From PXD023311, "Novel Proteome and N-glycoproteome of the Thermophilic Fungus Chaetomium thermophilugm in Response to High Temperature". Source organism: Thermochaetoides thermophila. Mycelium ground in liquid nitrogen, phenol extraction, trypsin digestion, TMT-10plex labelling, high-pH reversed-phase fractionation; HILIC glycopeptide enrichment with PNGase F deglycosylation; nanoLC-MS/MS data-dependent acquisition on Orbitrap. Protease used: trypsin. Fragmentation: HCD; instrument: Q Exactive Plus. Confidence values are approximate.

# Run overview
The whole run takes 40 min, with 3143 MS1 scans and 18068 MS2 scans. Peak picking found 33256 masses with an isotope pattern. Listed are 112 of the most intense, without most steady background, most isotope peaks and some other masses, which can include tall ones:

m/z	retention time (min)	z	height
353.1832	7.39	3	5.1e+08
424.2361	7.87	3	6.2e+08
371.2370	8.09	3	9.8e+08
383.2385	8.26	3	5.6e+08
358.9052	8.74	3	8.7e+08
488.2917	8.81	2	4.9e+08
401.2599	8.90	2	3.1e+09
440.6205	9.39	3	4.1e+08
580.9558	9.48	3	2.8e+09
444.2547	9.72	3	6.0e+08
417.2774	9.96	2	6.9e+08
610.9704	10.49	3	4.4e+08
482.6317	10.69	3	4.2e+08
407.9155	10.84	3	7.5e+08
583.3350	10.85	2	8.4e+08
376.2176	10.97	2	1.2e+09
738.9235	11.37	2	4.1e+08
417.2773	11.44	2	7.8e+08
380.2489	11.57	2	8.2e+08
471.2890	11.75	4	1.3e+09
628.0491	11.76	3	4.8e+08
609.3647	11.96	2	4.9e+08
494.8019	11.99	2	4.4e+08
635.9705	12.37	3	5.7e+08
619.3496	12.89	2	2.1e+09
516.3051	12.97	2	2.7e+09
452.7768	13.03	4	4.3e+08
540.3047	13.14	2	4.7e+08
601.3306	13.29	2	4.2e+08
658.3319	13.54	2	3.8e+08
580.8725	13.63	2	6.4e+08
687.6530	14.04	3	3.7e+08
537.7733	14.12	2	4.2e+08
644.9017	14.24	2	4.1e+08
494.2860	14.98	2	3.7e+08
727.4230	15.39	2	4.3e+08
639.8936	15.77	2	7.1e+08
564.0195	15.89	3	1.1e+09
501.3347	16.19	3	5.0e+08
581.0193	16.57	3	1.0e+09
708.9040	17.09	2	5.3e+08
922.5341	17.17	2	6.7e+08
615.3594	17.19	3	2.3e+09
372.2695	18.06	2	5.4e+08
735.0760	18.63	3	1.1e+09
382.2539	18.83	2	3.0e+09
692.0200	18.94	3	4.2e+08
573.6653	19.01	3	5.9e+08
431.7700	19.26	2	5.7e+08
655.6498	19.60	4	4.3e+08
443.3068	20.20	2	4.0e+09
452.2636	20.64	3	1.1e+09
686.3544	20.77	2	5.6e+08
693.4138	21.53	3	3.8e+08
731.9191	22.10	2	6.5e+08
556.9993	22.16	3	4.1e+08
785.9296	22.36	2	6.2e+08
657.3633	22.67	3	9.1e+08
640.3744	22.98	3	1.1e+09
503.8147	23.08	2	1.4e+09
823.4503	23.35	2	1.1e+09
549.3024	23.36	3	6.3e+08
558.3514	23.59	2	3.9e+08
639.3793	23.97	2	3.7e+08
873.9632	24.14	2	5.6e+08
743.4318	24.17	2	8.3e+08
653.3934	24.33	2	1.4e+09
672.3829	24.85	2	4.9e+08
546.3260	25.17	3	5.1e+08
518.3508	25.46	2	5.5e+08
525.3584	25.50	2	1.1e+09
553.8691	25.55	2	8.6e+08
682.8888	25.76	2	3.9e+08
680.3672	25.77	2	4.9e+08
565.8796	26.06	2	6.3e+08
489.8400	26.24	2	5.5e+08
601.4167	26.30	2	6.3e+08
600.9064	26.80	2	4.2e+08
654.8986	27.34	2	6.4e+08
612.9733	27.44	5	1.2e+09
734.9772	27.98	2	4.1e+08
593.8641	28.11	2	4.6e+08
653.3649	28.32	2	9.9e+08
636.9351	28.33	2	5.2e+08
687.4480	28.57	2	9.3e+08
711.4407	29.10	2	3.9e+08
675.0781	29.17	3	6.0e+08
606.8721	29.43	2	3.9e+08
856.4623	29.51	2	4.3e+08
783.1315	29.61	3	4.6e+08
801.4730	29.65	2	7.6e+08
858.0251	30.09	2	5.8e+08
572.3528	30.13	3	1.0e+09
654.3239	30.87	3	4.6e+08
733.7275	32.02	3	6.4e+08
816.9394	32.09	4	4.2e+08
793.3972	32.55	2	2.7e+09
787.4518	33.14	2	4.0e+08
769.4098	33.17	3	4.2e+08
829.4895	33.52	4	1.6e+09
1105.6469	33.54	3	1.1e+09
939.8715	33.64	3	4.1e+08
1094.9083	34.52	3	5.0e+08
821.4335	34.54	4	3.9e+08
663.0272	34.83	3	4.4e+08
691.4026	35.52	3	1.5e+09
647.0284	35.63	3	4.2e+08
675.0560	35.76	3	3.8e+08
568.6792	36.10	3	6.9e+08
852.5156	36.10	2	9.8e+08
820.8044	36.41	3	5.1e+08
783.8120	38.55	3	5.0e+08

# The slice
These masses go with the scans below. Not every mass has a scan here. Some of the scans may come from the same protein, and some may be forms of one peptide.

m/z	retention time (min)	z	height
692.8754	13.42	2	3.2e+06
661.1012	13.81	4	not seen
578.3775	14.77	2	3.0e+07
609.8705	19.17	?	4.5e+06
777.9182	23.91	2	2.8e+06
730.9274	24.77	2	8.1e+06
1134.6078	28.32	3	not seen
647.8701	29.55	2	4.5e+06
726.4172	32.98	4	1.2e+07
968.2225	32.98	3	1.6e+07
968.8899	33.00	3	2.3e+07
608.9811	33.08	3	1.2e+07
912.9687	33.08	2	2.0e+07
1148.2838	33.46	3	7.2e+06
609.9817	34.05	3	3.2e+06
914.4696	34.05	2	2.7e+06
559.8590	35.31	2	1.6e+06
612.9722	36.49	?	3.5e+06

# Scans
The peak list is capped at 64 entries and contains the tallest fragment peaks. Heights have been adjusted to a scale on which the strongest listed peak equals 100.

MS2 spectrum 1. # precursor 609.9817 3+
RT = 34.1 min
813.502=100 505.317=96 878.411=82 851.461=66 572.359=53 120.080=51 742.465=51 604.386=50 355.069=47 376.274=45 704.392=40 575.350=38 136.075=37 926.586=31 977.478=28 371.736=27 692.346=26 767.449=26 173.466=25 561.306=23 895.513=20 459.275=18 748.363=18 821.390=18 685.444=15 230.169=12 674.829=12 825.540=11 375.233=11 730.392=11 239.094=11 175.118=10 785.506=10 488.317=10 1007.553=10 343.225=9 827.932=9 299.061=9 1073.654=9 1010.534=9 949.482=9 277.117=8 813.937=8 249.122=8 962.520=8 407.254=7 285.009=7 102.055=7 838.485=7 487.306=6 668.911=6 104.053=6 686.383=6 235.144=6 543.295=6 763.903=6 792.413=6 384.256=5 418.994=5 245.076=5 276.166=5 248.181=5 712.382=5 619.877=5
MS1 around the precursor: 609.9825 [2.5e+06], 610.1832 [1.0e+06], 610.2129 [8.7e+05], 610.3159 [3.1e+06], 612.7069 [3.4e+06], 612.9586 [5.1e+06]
Peptide matches:
1. (+229.16)-ETTMEGVFESLVTR, 0.99
Matched peaks:
813.502=100(?) 505.317=96(?) 878.411=82(b6) 851.461=66(y7) 572.359=53(?) 120.080=51(F immonium) 742.465=51(?) 604.386=50(?) 355.069=47(?) 376.274=45(?) 704.392=40(y6) 575.350=38(y5) 136.075=37(?) 926.586=31(?) 977.478=28(b7) 371.736=27(?) 692.346=26(b4) 767.449=26(?) 173.466=25(?) 561.306=23(b3) 895.513=20(?) 459.275=18(?) 748.363=18(?) 821.390=18(b5) 685.444=15(?) 230.169=12(tag ion) 674.829=12(?) 825.540=11(?) 375.233=11(y3) 730.392=11(?) 239.094=11(?) 175.118=10(y1) 785.506=10(?) 488.317=10(y4) 1007.553=10(y9) 343.225=9(?) 827.932=9(?) 299.061=9(?) 1073.654=9(?) 1010.534=9(?) 949.482=9(a7) 277.117=8(?) 813.937=8(?) 249.122=8(?) 962.520=8(?) 407.254=7(?) 285.009=7(?) 102.055=7(E immonium) 838.485=7(?) 487.306=6(?) 668.911=6(?) 104.053=6(M immonium) 686.383=6(y6-H2O) 235.144=6(?) 543.295=6(b3-H2O) 763.903=6(?) 792.413=6(?) 384.256=5(?) 418.994=5(?) 245.076=5(?) 276.166=5(y2) 248.181=5(?) 712.382=5(?) 619.877=5(?)

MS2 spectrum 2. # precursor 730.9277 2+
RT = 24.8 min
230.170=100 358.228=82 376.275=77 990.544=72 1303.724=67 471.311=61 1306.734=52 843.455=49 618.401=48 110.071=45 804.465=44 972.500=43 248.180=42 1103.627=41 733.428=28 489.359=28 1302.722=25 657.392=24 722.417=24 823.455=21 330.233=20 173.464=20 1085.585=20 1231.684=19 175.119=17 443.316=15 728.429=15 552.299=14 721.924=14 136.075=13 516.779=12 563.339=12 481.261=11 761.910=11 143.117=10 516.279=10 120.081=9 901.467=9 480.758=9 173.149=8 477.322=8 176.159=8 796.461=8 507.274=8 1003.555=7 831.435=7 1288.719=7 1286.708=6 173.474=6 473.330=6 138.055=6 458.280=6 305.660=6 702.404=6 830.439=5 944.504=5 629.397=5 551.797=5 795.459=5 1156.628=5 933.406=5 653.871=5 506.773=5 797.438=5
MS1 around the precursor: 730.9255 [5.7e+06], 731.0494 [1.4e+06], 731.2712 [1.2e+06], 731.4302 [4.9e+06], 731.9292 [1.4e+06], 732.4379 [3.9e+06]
Peptide matches:
1. (+229.16)-QIWADEIK(+229.16), 0.99
Matched peaks:
230.170=100(tag ion) 358.228=82(b1) 376.275=77(y1) 990.544=72(y6) 1303.724=67(?) 471.311=61(b2) 1306.734=52(?) 843.455=49(b5) 618.401=48(y3) 110.071=45(?) 804.465=44(y5) 972.500=43(b6) 248.180=42(?) 1103.627=41(y7) 733.428=28(y4) 489.359=28(y2) 1302.722=25(?) 657.392=24(b3) 722.417=24(prec-NH3^2) 823.455=21(?) 330.233=20(a1) 173.464=20(?) 1085.585=20(b7) 1231.684=19(?) 175.119=17(?) 443.316=15(a2) 728.429=15(b4) 552.299=14(?) 721.924=14(prec-H2O^2) 136.075=13(?) 516.779=12(?) 563.339=12(?) 481.261=11(?) 761.910=11(?) 143.117=10(?) 516.279=10(?) 120.081=9(?) 901.467=9(?) 480.758=9(?) 173.149=8(?) 477.322=8(?) 176.159=8(?) 796.461=8(?) 507.274=8(?) 1003.555=7(?) 831.435=7(?) 1288.719=7(?) 1286.708=6(?) 173.474=6(?) 473.330=6(?) 138.055=6(?) 458.280=6(?) 305.660=6(?) 702.404=6(?) 830.439=5(?) 944.504=5(a6) 629.397=5(a3) 551.797=5(?) 795.459=5(?) 1156.628=5(?) 933.406=5(?) 653.871=5(?) 506.773=5(?) 797.438=5(?)

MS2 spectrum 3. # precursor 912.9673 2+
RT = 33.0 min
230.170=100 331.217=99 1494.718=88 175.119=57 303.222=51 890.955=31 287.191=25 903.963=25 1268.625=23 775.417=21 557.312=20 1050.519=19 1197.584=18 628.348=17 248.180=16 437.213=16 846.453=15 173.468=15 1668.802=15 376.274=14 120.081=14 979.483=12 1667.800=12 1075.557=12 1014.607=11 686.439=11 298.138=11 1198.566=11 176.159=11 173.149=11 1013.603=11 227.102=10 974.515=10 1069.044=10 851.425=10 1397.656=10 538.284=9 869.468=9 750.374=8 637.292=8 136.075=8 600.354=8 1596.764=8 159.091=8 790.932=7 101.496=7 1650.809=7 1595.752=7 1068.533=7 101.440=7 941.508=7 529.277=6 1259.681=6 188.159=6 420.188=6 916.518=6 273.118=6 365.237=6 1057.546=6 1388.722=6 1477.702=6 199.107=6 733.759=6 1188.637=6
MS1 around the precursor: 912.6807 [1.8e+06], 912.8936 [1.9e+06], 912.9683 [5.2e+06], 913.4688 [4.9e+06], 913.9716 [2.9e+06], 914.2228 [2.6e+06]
Peptide matches:
1. (+229.16)-TPEAFAQTLAEFDR, 0.99
Matched peaks:
230.170=100(tag ion) 331.217=99(b1) 1494.718=88(y13) 175.119=57(y1) 303.222=51(a1) 890.955=31(?) 287.191=25(?) 903.963=25(prec-H2O^2) 1268.625=23(y11) 775.417=21(b5) 557.312=20(b3) 1050.519=19(y9) 1197.584=18(y10) 628.348=17(b4) 248.180=16(?) 437.213=16(y3) 846.453=15(b6) 173.468=15(?) 1668.802=15(?) 376.274=14(?) 120.081=14(F immonium) 979.483=12(y8) 1667.800=12(?) 1075.557=12(b8) 1014.607=11(?) 686.439=11(?) 298.138=11(internal PEA) 1198.566=11(?) 176.159=11(?) 173.149=11(?) 1013.603=11(?) 227.102=10(internal PE) 974.515=10(b7) 1069.044=10(?) 851.425=10(y7) 1397.656=10(y12) 538.284=9(?) 869.468=9(?) 750.374=8(y6) 637.292=8(y5) 136.075=8(?) 600.354=8(a4) 1596.764=8(?) 159.091=8(?) 790.932=7(?) 101.496=7(?) 1650.809=7(b13) 1595.752=7(?) 1068.533=7(?) 101.440=7(?) 941.508=7(?) 529.277=6(?) 1259.681=6(b10) 188.159=6(?) 420.188=6(y3-NH3) 916.518=6(?) 273.118=6(y2-NH3) 365.237=6(?) 1057.546=6(b8-H2O) 1388.722=6(b11) 1477.702=6(y13-NH3) 199.107=6(internal PE-CO) 733.759=6(?) 1188.637=6(b9)

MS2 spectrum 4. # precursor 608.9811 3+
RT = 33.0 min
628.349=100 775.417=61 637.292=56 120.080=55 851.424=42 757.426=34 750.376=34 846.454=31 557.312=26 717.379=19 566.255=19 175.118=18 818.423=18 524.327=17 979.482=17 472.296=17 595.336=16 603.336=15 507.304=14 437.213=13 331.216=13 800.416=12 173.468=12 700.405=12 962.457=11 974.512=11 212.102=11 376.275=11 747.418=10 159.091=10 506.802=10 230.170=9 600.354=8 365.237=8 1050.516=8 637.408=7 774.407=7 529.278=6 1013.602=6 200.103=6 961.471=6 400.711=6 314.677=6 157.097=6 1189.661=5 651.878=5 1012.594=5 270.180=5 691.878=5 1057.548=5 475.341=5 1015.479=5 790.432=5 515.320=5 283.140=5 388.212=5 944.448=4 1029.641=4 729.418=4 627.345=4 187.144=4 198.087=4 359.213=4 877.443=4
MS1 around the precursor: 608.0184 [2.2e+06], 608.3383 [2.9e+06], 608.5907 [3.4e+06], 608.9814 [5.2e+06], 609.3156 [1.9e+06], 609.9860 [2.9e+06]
The same neutral mass as scan 3, in a different charge state and at about the same time. Shared peaks include scan 3's b7, y1, y3, y5, y6, y7, y8 and y9.
Peptide matches:
1. (+229.16)-TPEAFAQTLAEFDR, 0.99
Matched peaks:
628.349=100(b4) 775.417=61(b5) 637.292=56(y5) 120.080=55(F immonium) 851.424=42(y7) 757.426=34(?) 750.376=34(y6) 846.454=31(b6) 557.312=26(b3) 717.379=19(?) 566.255=19(y4) 175.118=18(y1) 818.423=18(?) 524.327=17(?) 979.482=17(y8) 472.296=17(?) 595.336=16(?) 603.336=15(?) 507.304=14(?) 437.213=13(y3) 331.216=13(b1) 800.416=12(?) 173.468=12(?) 700.405=12(?) 962.457=11(y8-NH3) 974.512=11(b7) 212.102=11(?) 376.275=11(?) 747.418=10(a5) 159.091=10(?) 506.802=10(?) 230.170=9(tag ion) 600.354=8(a4) 365.237=8(?) 1050.516=8(y9) 637.408=7(?) 774.407=7(?) 529.278=6(?) 1013.602=6(?) 200.103=6(internal AQ) 961.471=6(y8-H2O) 400.711=6(?) 314.677=6(?) 157.097=6(?) 1189.661=5(?) 651.878=5(?) 1012.594=5(?) 270.180=5(?) 691.878=5(?) 1057.548=5(b8-H2O) 475.341=5(?) 1015.479=5(?) 790.432=5(?) 515.320=5(?) 283.140=5(?) 388.212=5(?) 944.448=4(?) 1029.641=4(?) 729.418=4(?) 627.345=4(?) 187.144=4(?) 198.087=4(?) 359.213=4(?) 877.443=4(?)

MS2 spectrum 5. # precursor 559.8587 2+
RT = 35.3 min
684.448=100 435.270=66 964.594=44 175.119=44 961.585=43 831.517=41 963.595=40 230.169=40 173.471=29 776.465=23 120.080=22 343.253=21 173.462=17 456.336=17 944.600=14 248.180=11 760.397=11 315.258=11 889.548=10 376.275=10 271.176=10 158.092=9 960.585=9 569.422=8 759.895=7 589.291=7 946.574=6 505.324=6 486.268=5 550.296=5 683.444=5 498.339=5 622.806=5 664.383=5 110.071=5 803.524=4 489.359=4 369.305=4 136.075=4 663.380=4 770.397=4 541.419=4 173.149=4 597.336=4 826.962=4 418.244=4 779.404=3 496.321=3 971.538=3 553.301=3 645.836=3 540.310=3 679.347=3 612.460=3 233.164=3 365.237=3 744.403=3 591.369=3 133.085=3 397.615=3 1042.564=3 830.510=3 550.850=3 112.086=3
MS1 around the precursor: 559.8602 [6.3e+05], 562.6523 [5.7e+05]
Peptide matches:
1. (+229.16)-ILLDFLR, 0.99
Matched peaks:
684.448=100(b4) 435.270=66(y3) 964.594=44(?) 175.119=44(y1) 961.585=43(?) 831.517=41(b5) 963.595=40(?) 230.169=40(tag ion) 173.471=29(?) 776.465=23(y6) 120.080=22(F immonium) 343.253=21(b1) 173.462=17(?) 456.336=17(b2) 944.600=14(b6) 248.180=11(?) 760.397=11(?) 315.258=11(a1) 889.548=10(?) 376.275=10(?) 271.176=10(y2-NH3) 158.092=9(y1-NH3) 960.585=9(?) 569.422=8(b3) 759.895=7(?) 589.291=7(?) 946.574=6(?) 505.324=6(?) 486.268=5(?) 550.296=5(y4) 683.444=5(?) 498.339=5(?) 622.806=5(?) 664.383=5(?) 110.071=5(?) 803.524=4(a5) 489.359=4(?) 369.305=4(?) 136.075=4(?) 663.380=4(y5) 770.397=4(?) 541.419=4(?) 173.149=4(?) 597.336=4(?) 826.962=4(?) 418.244=4(y3-NH3) 779.404=3(?) 496.321=3(?) 971.538=3(?) 553.301=3(?) 645.836=3(?) 540.310=3(?) 679.347=3(?) 612.460=3(?) 233.164=3(?) 365.237=3(?) 744.403=3(?) 591.369=3(?) 133.085=3(?) 397.615=3(?) 1042.564=3(?) 830.510=3(?) 550.850=3(prec-H2O^2) 112.086=3(R-NH3 immonium)

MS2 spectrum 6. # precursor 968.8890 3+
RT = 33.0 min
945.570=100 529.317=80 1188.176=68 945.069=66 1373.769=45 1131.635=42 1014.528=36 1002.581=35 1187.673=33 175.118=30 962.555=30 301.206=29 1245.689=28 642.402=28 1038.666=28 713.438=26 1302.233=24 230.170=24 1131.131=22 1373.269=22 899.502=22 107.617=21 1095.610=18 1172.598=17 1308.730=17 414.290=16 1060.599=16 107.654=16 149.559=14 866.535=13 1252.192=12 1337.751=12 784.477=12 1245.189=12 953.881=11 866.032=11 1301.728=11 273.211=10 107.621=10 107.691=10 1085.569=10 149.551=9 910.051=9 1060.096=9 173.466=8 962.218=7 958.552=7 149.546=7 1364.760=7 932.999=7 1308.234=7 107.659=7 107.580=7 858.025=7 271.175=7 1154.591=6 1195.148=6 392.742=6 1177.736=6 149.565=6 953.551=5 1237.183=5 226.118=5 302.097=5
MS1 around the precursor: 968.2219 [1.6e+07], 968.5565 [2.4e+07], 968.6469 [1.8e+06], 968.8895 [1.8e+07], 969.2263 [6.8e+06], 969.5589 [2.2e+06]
Peptide matches:
1. (+229.16)-ALDIAADDASPAGPTIRPQVISLLLR isolated at M+2, 0.99
Matched peaks:
945.570=100(y18^2 iso1) 529.317=80(b3) 1188.176=68(y23^2 iso1) 945.069=66(y18^2) 1373.769=45(?) 1131.635=42(y22^2 iso1) 1014.528=36(b8) 1002.581=35(y19^2) 1187.673=33(y23^2) 175.118=30(y1) 962.555=30(prec-NH3^3) 301.206=29(b1) 1245.689=28(y24^2 iso1) 642.402=28(b4) 1038.666=28(y9) 713.438=26(b5) 1302.233=24(y25^2 iso1) 230.170=24(tag ion) 1131.131=22(y22^2) 1373.269=22(?) 899.502=22(b7) 107.617=21(?) 1095.610=18(y21^2) 1172.598=17(b10) 1308.730=17(b24^2 iso1) 414.290=16(b2) 1060.599=16(y20^2 iso1) 107.654=16(?) 149.559=14(?) 866.535=13(y16^2 iso1) 1252.192=12(?) 1337.751=12(?) 784.477=12(b6) 1245.189=12(y24^2) 953.881=11(?) 866.032=11(y16^2) 1301.728=11(y25^2) 273.211=10(a1) 107.621=10(?) 107.691=10(?) 1085.569=10(b9) 149.551=9(?) 910.051=9(?) 1060.096=9(y20^2) 173.466=8(?) 962.218=7(prec-H2O^3) 958.552=7(?) 149.546=7(?) 1364.760=7(?) 932.999=7(b17^2) 1308.234=7(b24^2) 107.659=7(?) 107.580=7(?) 858.025=7(?) 271.175=7(y2-NH3) 1154.591=6(b10-H2O) 1195.148=6(b22^2) 392.742=6(?) 1177.736=6(y10-NH3) 149.565=6(?) 953.551=5(?) 1237.183=5(?) 226.118=5(internal PQ) 302.097=5(internal ADD)

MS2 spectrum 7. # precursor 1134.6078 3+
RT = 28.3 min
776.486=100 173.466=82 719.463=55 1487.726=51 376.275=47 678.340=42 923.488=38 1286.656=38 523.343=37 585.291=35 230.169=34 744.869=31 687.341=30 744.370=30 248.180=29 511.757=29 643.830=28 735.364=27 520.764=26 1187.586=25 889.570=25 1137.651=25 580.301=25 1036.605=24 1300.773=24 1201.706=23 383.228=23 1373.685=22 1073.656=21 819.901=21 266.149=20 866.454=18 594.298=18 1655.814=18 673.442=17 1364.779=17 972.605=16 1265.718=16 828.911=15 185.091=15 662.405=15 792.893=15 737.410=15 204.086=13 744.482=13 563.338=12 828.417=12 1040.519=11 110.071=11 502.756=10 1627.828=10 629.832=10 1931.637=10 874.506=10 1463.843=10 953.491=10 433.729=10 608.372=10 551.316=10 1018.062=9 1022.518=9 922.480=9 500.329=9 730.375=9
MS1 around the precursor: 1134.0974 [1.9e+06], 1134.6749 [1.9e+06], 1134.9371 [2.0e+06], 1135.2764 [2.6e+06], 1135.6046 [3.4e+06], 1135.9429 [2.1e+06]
Peptide matches:
1. (+229.16)-QLHEESSFVSNPAPSVVVQTM(+15.99)LGPVFK(+229.16), 0.99
Matched peaks:
776.486=100(y5) 173.466=82(?) 719.463=55(y4) 1487.726=51(b11) 376.275=47(y1) 678.340=42(b10-H2O^2) 923.488=38(?) 1286.656=38(b9) 523.343=37(y2) 585.291=35(b8-H2O^2) 230.169=34(tag ion) 744.869=31(b11^2 iso1) 687.341=30(b10^2) 744.370=30(b11^2) 248.180=29(?) 511.757=29(b7-H2O^2) 643.830=28(b9^2) 735.364=27(b11-H2O^2) 520.764=26(b7^2) 1187.586=25(b8) 889.570=25(y6) 1137.651=25(y8) 580.301=25(?) 1036.605=24(y7) 1300.773=24(y10-CH4SO) 1201.706=23(y9-CH4SO) 383.228=23(internal PSVV) 1373.685=22(b10) 1073.656=21(y8-CH4SO) 819.901=21(b13-NH3^2) 266.149=20(internal PAP) 866.454=18(b5) 594.298=18(b8^2) 1655.814=18(b13) 673.442=17(?) 1364.779=17(y10) 972.605=16(y7-CH4SO) 1265.718=16(y9) 828.911=15(b13^2 iso1) 185.091=15(internal PS) 662.405=15(?) 792.893=15(b12^2) 737.410=15(b4) 204.086=13(?) 744.482=13(?) 563.338=12(?) 828.417=12(b13^2) 1040.519=11(b7) 110.071=11(H immonium) 502.756=10(?) 1627.828=10(a13) 629.832=10(?) 1931.637=10(?) 874.506=10(?) 1463.843=10(y11) 953.491=10(b6) 433.729=10(b5^2) 608.372=10(b3) 551.316=10(internal PAPSVV) 1018.062=9(?) 1022.518=9(b7-H2O) 922.480=9(?) 500.329=9(?) 730.375=9(?)

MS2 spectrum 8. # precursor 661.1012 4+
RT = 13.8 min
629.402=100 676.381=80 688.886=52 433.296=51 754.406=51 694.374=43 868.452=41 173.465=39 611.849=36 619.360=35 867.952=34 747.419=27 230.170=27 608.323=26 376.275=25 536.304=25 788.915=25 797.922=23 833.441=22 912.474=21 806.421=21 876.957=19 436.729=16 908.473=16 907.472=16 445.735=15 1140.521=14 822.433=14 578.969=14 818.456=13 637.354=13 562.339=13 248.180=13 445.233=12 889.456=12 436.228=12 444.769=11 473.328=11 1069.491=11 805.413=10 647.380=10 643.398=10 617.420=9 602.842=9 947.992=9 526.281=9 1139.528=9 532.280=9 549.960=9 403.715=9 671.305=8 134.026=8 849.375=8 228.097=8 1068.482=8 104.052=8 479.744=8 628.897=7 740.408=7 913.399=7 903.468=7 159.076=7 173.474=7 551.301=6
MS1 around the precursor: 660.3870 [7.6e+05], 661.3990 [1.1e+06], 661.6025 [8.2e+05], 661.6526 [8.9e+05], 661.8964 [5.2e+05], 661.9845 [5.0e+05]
Peptide matches:
1. (+229.16)-MVHRPATLSPGMSASAAAGGEGK(+229.16), 0.99
Matched peaks:
629.402=100(?) 676.381=80(y5) 688.886=52(b11^2) 433.296=51(y2) 754.406=51(b12^2) 694.374=43(?) 868.452=41(b15-H2O^2 iso1) 173.465=39(?) 611.849=36(b9^2) 619.360=35(y4) 867.952=34(b15-H2O^2) 747.419=27(y6) 230.170=27(tag ion) 608.323=26(?) 376.275=25(y1) 536.304=25(?) 788.915=25(b13-H2O^2) 797.922=23(b13^2) 833.441=22(b14^2) 912.474=21(b16^2) 806.421=21(?) 876.957=19(b15^2) 436.729=16(?) 908.473=16(?) 907.472=16(?) 445.735=15(?) 1140.521=14(?) 822.433=14(?) 578.969=14(?) 818.456=13(y7) 637.354=13(?) 562.339=13(y3) 248.180=13(?) 445.233=12(?) 889.456=12(?) 436.228=12(?) 444.769=11(?) 473.328=11(?) 1069.491=11(?) 805.413=10(?) 647.380=10(?) 643.398=10(?) 617.420=9(?) 602.842=9(b9-H2O^2) 947.992=9(b17^2) 526.281=9(?) 1139.528=9(?) 532.280=9(b13^3) 549.960=9(?) 403.715=9(?) 671.305=8(?) 134.026=8(?) 849.375=8(?) 228.097=8(?) 1068.482=8(?) 104.052=8(M immonium) 479.744=8(?) 628.897=7(?) 740.408=7(?) 913.399=7(?) 903.468=7(b16-H2O^2) 159.076=7(internal SA) 173.474=7(?) 551.301=6(?)

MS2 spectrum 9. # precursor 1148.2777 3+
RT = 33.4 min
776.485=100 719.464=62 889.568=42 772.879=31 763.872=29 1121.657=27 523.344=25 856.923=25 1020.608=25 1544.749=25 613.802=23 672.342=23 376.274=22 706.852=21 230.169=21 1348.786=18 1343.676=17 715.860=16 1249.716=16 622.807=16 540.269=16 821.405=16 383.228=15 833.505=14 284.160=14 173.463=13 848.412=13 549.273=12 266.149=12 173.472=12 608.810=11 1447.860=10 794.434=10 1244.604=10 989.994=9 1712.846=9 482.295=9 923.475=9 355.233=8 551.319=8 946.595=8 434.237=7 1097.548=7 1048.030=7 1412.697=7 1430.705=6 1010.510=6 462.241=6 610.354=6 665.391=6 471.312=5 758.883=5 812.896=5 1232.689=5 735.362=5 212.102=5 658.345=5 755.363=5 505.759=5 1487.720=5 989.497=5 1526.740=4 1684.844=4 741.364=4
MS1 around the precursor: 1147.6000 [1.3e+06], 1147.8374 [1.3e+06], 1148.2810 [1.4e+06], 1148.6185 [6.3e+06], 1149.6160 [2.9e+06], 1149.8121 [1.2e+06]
Against scan 7, this peptide measures about 41.01 Da heavier. Recurring here: that scan's y1, y2, y4, y5 and y6.
Peptide matches:
1. (+229.16)-QLH(+57.02)EESSFVSNPAPSVVVQTMLGPVFK(+229.16), 0.90
Matched peaks:
776.485=100(y5) 719.464=62(y4) 889.568=42(y6) 772.879=31(b11^2) 763.872=29(b11-H2O^2) 1121.657=27(y8) 523.344=25(y2) 856.923=25(b13^2) 1020.608=25(y7) 1544.749=25(b11) 613.802=23(b8-H2O^2) 672.342=23(b9^2) 376.274=22(y1) 706.852=21(b10-H2O^2) 230.169=21(tag ion) 1348.786=18(y10) 1343.676=17(b9) 715.860=16(b10^2) 1249.716=16(y9) 622.807=16(b8^2) 540.269=16(b7-H2O^2) 821.405=16(b12^2) 383.228=15(internal PSVV) 833.505=14(?) 284.160=14(internal PSV) 173.463=13(?) 848.412=13(b13-NH3^2) 549.273=12(b7^2) 266.149=12(internal PAP) 173.472=12(?) 608.810=11(?) 1447.860=10(y11) 794.434=10(b4) 1244.604=10(b8) 989.994=9(b16-NH3^2) 1712.846=9(b13) 482.295=9(internal PSVVV) 923.475=9(b5) 355.233=8(?) 551.319=8(internal PAPSVV) 946.595=8(?) 434.237=7(?) 1097.548=7(b7) 1048.030=7(b17^2) 1412.697=7(b10-H2O) 1430.705=6(b10) 1010.510=6(b6) 462.241=6(b5^2) 610.354=6(internal PSVVVQ) 665.391=6(b3) 471.312=5(b2) 758.883=5(?) 812.896=5(b12-NH3^2) 1232.689=5(y9-NH3) 735.362=5(?) 212.102=5(internal NP) 658.345=5(?) 755.363=5(?) 505.759=5(b6^2) 1487.720=5(?) 989.497=5(b16-H2O^2) 1526.740=4(b11-H2O) 1684.844=4(a13) 741.364=4(?)

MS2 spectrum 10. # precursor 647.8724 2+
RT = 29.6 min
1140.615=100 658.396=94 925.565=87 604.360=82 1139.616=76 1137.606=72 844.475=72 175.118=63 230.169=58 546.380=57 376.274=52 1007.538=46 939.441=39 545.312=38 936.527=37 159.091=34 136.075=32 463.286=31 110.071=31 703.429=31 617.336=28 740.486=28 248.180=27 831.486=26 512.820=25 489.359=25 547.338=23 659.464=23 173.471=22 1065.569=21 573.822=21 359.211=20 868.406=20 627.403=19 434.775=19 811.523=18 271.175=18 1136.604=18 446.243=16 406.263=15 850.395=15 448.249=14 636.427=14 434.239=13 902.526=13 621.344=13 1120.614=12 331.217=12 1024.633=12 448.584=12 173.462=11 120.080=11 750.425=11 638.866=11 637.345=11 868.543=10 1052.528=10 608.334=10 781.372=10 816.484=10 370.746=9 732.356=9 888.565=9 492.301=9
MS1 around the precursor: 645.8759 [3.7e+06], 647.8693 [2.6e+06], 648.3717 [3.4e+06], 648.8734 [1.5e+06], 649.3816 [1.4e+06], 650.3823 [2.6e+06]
Peptide matches:
1. (+229.16)-ESVIWYLR, 0.99
Matched peaks:
1140.615=100(?) 658.396=94(b4) 925.565=87(?) 604.360=82(?) 1139.616=76(?) 1137.606=72(?) 844.475=72(b5) 175.118=63(y1) 230.169=58(tag ion) 546.380=57(?) 376.274=52(?) 1007.538=46(b6) 939.441=39(?) 545.312=38(b3) 936.527=37(y7) 159.091=34(W immonium) 136.075=32(Y immonium) 463.286=31(?) 110.071=31(?) 703.429=31(?) 617.336=28(?) 740.486=28(?) 248.180=27(?) 831.486=26(?) 512.820=25(?) 489.359=25(?) 547.338=23(?) 659.464=23(?) 173.471=22(?) 1065.569=21(?) 573.822=21(?) 359.211=20(b1) 868.406=20(?) 627.403=19(?) 434.775=19(?) 811.523=18(?) 271.175=18(y2-NH3) 1136.604=18(?) 446.243=16(b2) 406.263=15(?) 850.395=15(?) 448.249=14(?) 636.427=14(?) 434.239=13(y3-NH3) 902.526=13(?) 621.344=13(?) 1120.614=12(b7) 331.217=12(a1) 1024.633=12(?) 448.584=12(?) 173.462=11(?) 120.080=11(?) 750.425=11(y5) 638.866=11(prec-H2O^2) 637.345=11(y4) 868.543=10(?) 1052.528=10(?) 608.334=10(?) 781.372=10(?) 816.484=10(a5) 370.746=9(?) 732.356=9(?) 888.565=9(?) 492.301=9(?)
Apparently also in the isolation window: (+229.16)-YVEC(+57.02)SALTQLGLK(+229.16), charge 3, m/z 647.37; its peaks: 376.274 y1, 489.359 y2, 492.301 b2, 546.380 y3, 621.344 b3, 659.464 y4, 781.372 b4, 868.406 b5, 888.565 y6, 939.441 b6, 1052.528 b7

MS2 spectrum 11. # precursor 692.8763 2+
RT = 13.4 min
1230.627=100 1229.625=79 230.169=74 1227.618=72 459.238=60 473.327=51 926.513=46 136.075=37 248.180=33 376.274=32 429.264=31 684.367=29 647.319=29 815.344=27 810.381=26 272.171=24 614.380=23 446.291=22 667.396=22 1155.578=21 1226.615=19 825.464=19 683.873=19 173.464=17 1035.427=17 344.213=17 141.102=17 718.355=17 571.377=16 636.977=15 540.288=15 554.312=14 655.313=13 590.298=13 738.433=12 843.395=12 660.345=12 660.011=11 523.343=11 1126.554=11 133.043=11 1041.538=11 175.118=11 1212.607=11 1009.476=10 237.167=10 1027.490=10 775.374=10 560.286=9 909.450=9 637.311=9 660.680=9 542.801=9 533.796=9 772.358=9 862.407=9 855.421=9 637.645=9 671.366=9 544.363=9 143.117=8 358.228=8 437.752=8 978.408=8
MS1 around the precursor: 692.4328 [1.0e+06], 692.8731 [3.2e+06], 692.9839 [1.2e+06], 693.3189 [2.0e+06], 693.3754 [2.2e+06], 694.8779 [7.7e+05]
Peptide matches:
1. (+229.16)-NDTSAGSFK(+229.16), 0.99
Matched peaks:
1230.627=100(?) 1229.625=79(?) 230.169=74(tag ion) 1227.618=72(?) 459.238=60(b2) 473.327=51(?) 926.513=46(y7) 136.075=37(?) 248.180=33(?) 376.274=32(y1) 429.264=31(?) 684.367=29(prec-NH3^2) 647.319=29(b4) 815.344=27(?) 810.381=26(?) 272.171=24(?) 614.380=23(?) 446.291=22(?) 667.396=22(y4) 1155.578=21(?) 1226.615=19(?) 825.464=19(y6) 683.873=19(prec-H2O^2) 173.464=17(?) 1035.427=17(?) 344.213=17(b1) 141.102=17(?) 718.355=17(b5) 571.377=16(?) 636.977=15(?) 540.288=15(?) 554.312=14(?) 655.313=13(?) 590.298=13(?) 738.433=12(y5) 843.395=12(?) 660.345=12(?) 660.011=11(?) 523.343=11(y2) 1126.554=11(?) 133.043=11(?) 1041.538=11(y8) 175.118=11(?) 1212.607=11(?) 1009.476=10(b8) 237.167=10(?) 1027.490=10(?) 775.374=10(b6) 560.286=9(b3) 909.450=9(?) 637.311=9(?) 660.680=9(?) 542.801=9(?) 533.796=9(?) 772.358=9(?) 862.407=9(b7) 855.421=9(?) 637.645=9(?) 671.366=9(?) 544.363=9(?) 143.117=8(?) 358.228=8(?) 437.752=8(?) 978.408=8(?)

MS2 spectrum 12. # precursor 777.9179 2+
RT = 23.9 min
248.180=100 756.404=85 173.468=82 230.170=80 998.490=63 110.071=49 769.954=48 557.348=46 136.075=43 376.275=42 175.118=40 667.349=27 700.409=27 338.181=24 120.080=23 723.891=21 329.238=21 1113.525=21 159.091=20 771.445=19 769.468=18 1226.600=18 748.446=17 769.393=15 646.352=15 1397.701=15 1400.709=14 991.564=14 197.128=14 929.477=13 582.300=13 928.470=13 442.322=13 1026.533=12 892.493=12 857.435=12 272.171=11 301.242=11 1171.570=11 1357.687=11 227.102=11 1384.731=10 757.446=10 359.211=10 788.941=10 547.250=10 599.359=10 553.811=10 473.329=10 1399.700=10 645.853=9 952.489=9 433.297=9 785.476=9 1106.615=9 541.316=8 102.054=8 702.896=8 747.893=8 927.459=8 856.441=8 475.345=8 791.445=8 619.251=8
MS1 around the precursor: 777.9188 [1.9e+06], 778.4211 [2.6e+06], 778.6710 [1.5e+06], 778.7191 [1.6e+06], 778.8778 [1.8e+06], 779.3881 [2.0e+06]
Peptide matches:
1. (+229.16)-VLN(+0.98)AYTVPEYR, 0.99
Matched peaks:
248.180=100(?) 756.404=85(?) 173.468=82(?) 230.170=80(tag ion) 998.490=63(y8) 110.071=49(?) 769.954=48(?) 557.348=46(b3) 136.075=43(Y immonium) 376.275=42(?) 175.118=40(y1) 667.349=27(?) 700.409=27(?) 338.181=24(y2) 120.080=23(?) 723.891=21(?) 329.238=21(b1) 1113.525=21(y9) 159.091=20(?) 771.445=19(?) 769.468=18(?) 1226.600=18(y10) 748.446=17(?) 769.393=15(?) 646.352=15(?) 1397.701=15(?) 1400.709=14(?) 991.564=14(b7) 197.128=14(?) 929.477=13(?) 582.300=13(?) 928.470=13(?) 442.322=13(b2) 1026.533=12(?) 892.493=12(b6) 857.435=12(?) 272.171=11(?) 301.242=11(a1) 1171.570=11(?) 1357.687=11(?) 227.102=11(?) 1384.731=10(?) 757.446=10(?) 359.211=10(?) 788.941=10(?) 547.250=10(y4-NH3) 599.359=10(?) 553.811=10(?) 473.329=10(?) 1399.700=10(?) 645.853=9(?) 952.489=9(?) 433.297=9(?) 785.476=9(?) 1106.615=9(?) 541.316=8(?) 102.054=8(E immonium) 702.896=8(?) 747.893=8(?) 927.459=8(y7) 856.441=8(?) 475.345=8(?) 791.445=8(b5) 619.251=8(?)

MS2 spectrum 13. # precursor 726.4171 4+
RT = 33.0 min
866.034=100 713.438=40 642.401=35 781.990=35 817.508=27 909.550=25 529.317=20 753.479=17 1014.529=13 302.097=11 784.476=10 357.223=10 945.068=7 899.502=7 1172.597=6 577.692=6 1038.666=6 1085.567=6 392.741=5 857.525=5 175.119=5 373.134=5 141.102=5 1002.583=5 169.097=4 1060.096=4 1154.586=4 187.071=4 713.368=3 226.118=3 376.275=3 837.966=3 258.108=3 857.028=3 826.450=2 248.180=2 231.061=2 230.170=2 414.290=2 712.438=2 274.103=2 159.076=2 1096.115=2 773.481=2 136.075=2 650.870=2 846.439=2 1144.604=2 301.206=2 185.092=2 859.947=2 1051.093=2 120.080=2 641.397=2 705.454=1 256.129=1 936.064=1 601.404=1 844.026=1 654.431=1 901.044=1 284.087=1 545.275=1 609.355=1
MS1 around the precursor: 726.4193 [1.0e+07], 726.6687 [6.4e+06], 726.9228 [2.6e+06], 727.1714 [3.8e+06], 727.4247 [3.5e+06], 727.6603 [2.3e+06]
Peptide matches:
1. (+229.16)-ALDIAADDASPAGPTIRPQVISLLLR, 0.99
Matched peaks:
866.034=100(y16^2) 713.438=40(b5) 642.401=35(b4) 781.990=35(y14^2) 817.508=27(y15^2) 909.550=25(y17^2) 529.317=20(b3) 753.479=17(y13^2) 1014.529=13(b8) 302.097=11(internal ADD) 784.476=10(b6) 357.223=10(?) 945.068=7(y18^2) 899.502=7(b7) 1172.597=6(b10) 577.692=6(y16^3) 1038.666=6(y9) 1085.567=6(b9) 392.741=5(?) 857.525=5(y16-NH3^2) 175.119=5(y1) 373.134=5(internal AADD) 141.102=5(internal PA-CO) 1002.583=5(y19^2) 169.097=4(internal PA) 1060.096=4(y20^2) 1154.586=4(b10-H2O) 187.071=4(internal AD) 713.368=3(?) 226.118=3(internal PQ) 376.275=3(?) 837.966=3(?) 258.108=3(internal AAD) 857.028=3(y16-H2O^2) 826.450=2(?) 248.180=2(?) 231.061=2(internal DD) 230.170=2(tag ion) 414.290=2(b2) 712.438=2(?) 274.103=2(internal DAS) 159.076=2(internal AS) 1096.115=2(?) 773.481=2(y14-NH3^2) 136.075=2(?) 650.870=2(?) 846.439=2(?) 1144.604=2(a10) 301.206=2(b1) 185.092=2(internal SP) 859.947=2(?) 1051.093=2(y20-H2O^2) 120.080=2(?) 641.397=2(?) 705.454=1(?) 256.129=1(internal ASP) 936.064=1(y18-H2O^2) 601.404=1(y5) 844.026=1(?) 654.431=1(y11^2) 901.044=1(y17-NH3^2) 284.087=1(?) 545.275=1(?) 609.355=1(?)

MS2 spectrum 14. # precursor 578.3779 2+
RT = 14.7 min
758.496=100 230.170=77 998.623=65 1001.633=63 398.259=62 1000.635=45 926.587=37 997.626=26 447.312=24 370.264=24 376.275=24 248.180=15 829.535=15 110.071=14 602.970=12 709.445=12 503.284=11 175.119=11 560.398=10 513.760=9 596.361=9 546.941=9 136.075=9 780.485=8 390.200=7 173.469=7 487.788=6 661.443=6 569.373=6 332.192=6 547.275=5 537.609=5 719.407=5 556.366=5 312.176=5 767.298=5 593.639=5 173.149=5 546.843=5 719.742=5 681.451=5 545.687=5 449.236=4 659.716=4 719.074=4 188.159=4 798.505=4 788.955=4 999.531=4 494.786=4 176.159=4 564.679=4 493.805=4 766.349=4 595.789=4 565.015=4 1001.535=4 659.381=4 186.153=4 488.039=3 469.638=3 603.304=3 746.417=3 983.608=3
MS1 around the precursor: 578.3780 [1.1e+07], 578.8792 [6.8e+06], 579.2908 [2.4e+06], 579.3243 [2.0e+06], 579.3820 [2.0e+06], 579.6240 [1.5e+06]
Peptide matches:
1. (+229.16)-PAPTIAK(+229.16), 0.90
Matched peaks:
758.496=100(y5) 230.170=77(tag ion) 998.623=65(?) 1001.633=63(?) 398.259=62(b2) 1000.635=45(?) 926.587=37(?) 997.626=26(?) 447.312=24(y2) 370.264=24(a2) 376.275=24(y1) 248.180=15(?) 829.535=15(y6) 110.071=14(?) 602.970=12(?) 709.445=12(b5) 503.284=11(?) 175.119=11(?) 560.398=10(y3) 513.760=9(?) 596.361=9(b4) 546.941=9(?) 136.075=9(?) 780.485=8(b6) 390.200=7(?) 173.469=7(?) 487.788=6(?) 661.443=6(y4) 569.373=6(prec-H2O^2) 332.192=6(?) 547.275=5(?) 537.609=5(?) 719.407=5(?) 556.366=5(?) 312.176=5(?) 767.298=5(?) 593.639=5(?) 173.149=5(?) 546.843=5(?) 719.742=5(?) 681.451=5(a5) 545.687=5(?) 449.236=4(?) 659.716=4(?) 719.074=4(?) 188.159=4(?) 798.505=4(?) 788.955=4(?) 999.531=4(?) 494.786=4(?) 176.159=4(?) 564.679=4(?) 493.805=4(?) 766.349=4(?) 595.789=4(?) 565.015=4(?) 1001.535=4(?) 659.381=4(?) 186.153=4(?) 488.039=3(?) 469.638=3(?) 603.304=3(?) 746.417=3(?) 983.608=3(?)

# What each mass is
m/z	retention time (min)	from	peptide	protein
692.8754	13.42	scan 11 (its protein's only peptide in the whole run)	(+229.16)-NDTSAGSFK(+229.16)	Autophagy protein 5 (G0SD54) (rests on one peptide)
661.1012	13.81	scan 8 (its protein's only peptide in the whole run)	(+229.16)-MVHRPATLSPGMSASAAAGGEGK(+229.16)	Chromosome transmission fidelity protein 4 (G0RY54) (rests on one peptide)
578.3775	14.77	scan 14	(+229.16)-PAPTIAK(+229.16)	-
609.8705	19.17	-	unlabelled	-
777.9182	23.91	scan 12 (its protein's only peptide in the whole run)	(+229.16)-VLN(+0.98)AYTVPEYR	Mitochondrial intermediate peptidase (G0SDV2) (rests on one peptide)
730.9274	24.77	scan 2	(+229.16)-QIWADEIK(+229.16)	Apurinic-apyrimidinic endonuclease 1 (G0SGR4)
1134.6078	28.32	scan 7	(+229.16)-QLHEESSFVSNPAPSVVVQTM(+15.99)LGPVFK(+229.16)	Putative woronin body protein (G0S1L2)
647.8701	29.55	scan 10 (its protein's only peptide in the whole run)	(+229.16)-ESVIWYLR	t-SNARE coiled-coil homology domain-containing protein (G0S4M0) (rests on one peptide)
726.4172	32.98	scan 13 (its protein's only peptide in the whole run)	(+229.16)-ALDIAADDASPAGPTIRPQVISLLLR	NONE-like protein (G0RZZ7) (rests on one peptide)
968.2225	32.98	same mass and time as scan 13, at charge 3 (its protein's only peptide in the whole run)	(+229.16)-ALDIAADDASPAGPTIRPQVISLLLR	NONE-like protein (G0RZZ7) (rests on one peptide)
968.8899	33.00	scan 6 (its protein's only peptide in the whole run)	(+229.16)-ALDIAADDASPAGPTIRPQVISLLLR isolated at M+2	NONE-like protein (G0RZZ7) (rests on one peptide)
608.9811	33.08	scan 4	(+229.16)-TPEAFAQTLAEFDR	Apurinic-apyrimidinic endonuclease 1 (G0SGR4)
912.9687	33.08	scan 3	(+229.16)-TPEAFAQTLAEFDR	Apurinic-apyrimidinic endonuclease 1 (G0SGR4)
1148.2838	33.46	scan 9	(+229.16)-QLH(+57.02)EESSFVSNPAPSVVVQTMLGPVFK(+229.16)	Putative woronin body protein (G0S1L2)
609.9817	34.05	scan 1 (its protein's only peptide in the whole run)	(+229.16)-ETTMEGVFESLVTR	Coenzyme Q-binding protein COQ10 START domain-containing protein (G0SGL1) (rests on one peptide)
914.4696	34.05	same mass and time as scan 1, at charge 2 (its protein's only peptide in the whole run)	(+229.16)-ETTMEGVFESLVTR	Coenzyme Q-binding protein COQ10 START domain-containing protein (G0SGL1) (rests on one peptide)
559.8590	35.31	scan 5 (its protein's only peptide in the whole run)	(+229.16)-ILLDFLR	GTPase activator-like protein (G0SFF5) (rests on one peptide)
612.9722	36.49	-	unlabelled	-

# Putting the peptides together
- Scans 2, 3 and 4: 2 peptides of Apurinic-apyrimidinic endonuclease 1 (CTHT_0067280, G0SGR4, Chaetomium thermophilum). These scans cover residues 305-318 and 391-398 of its 469 residues.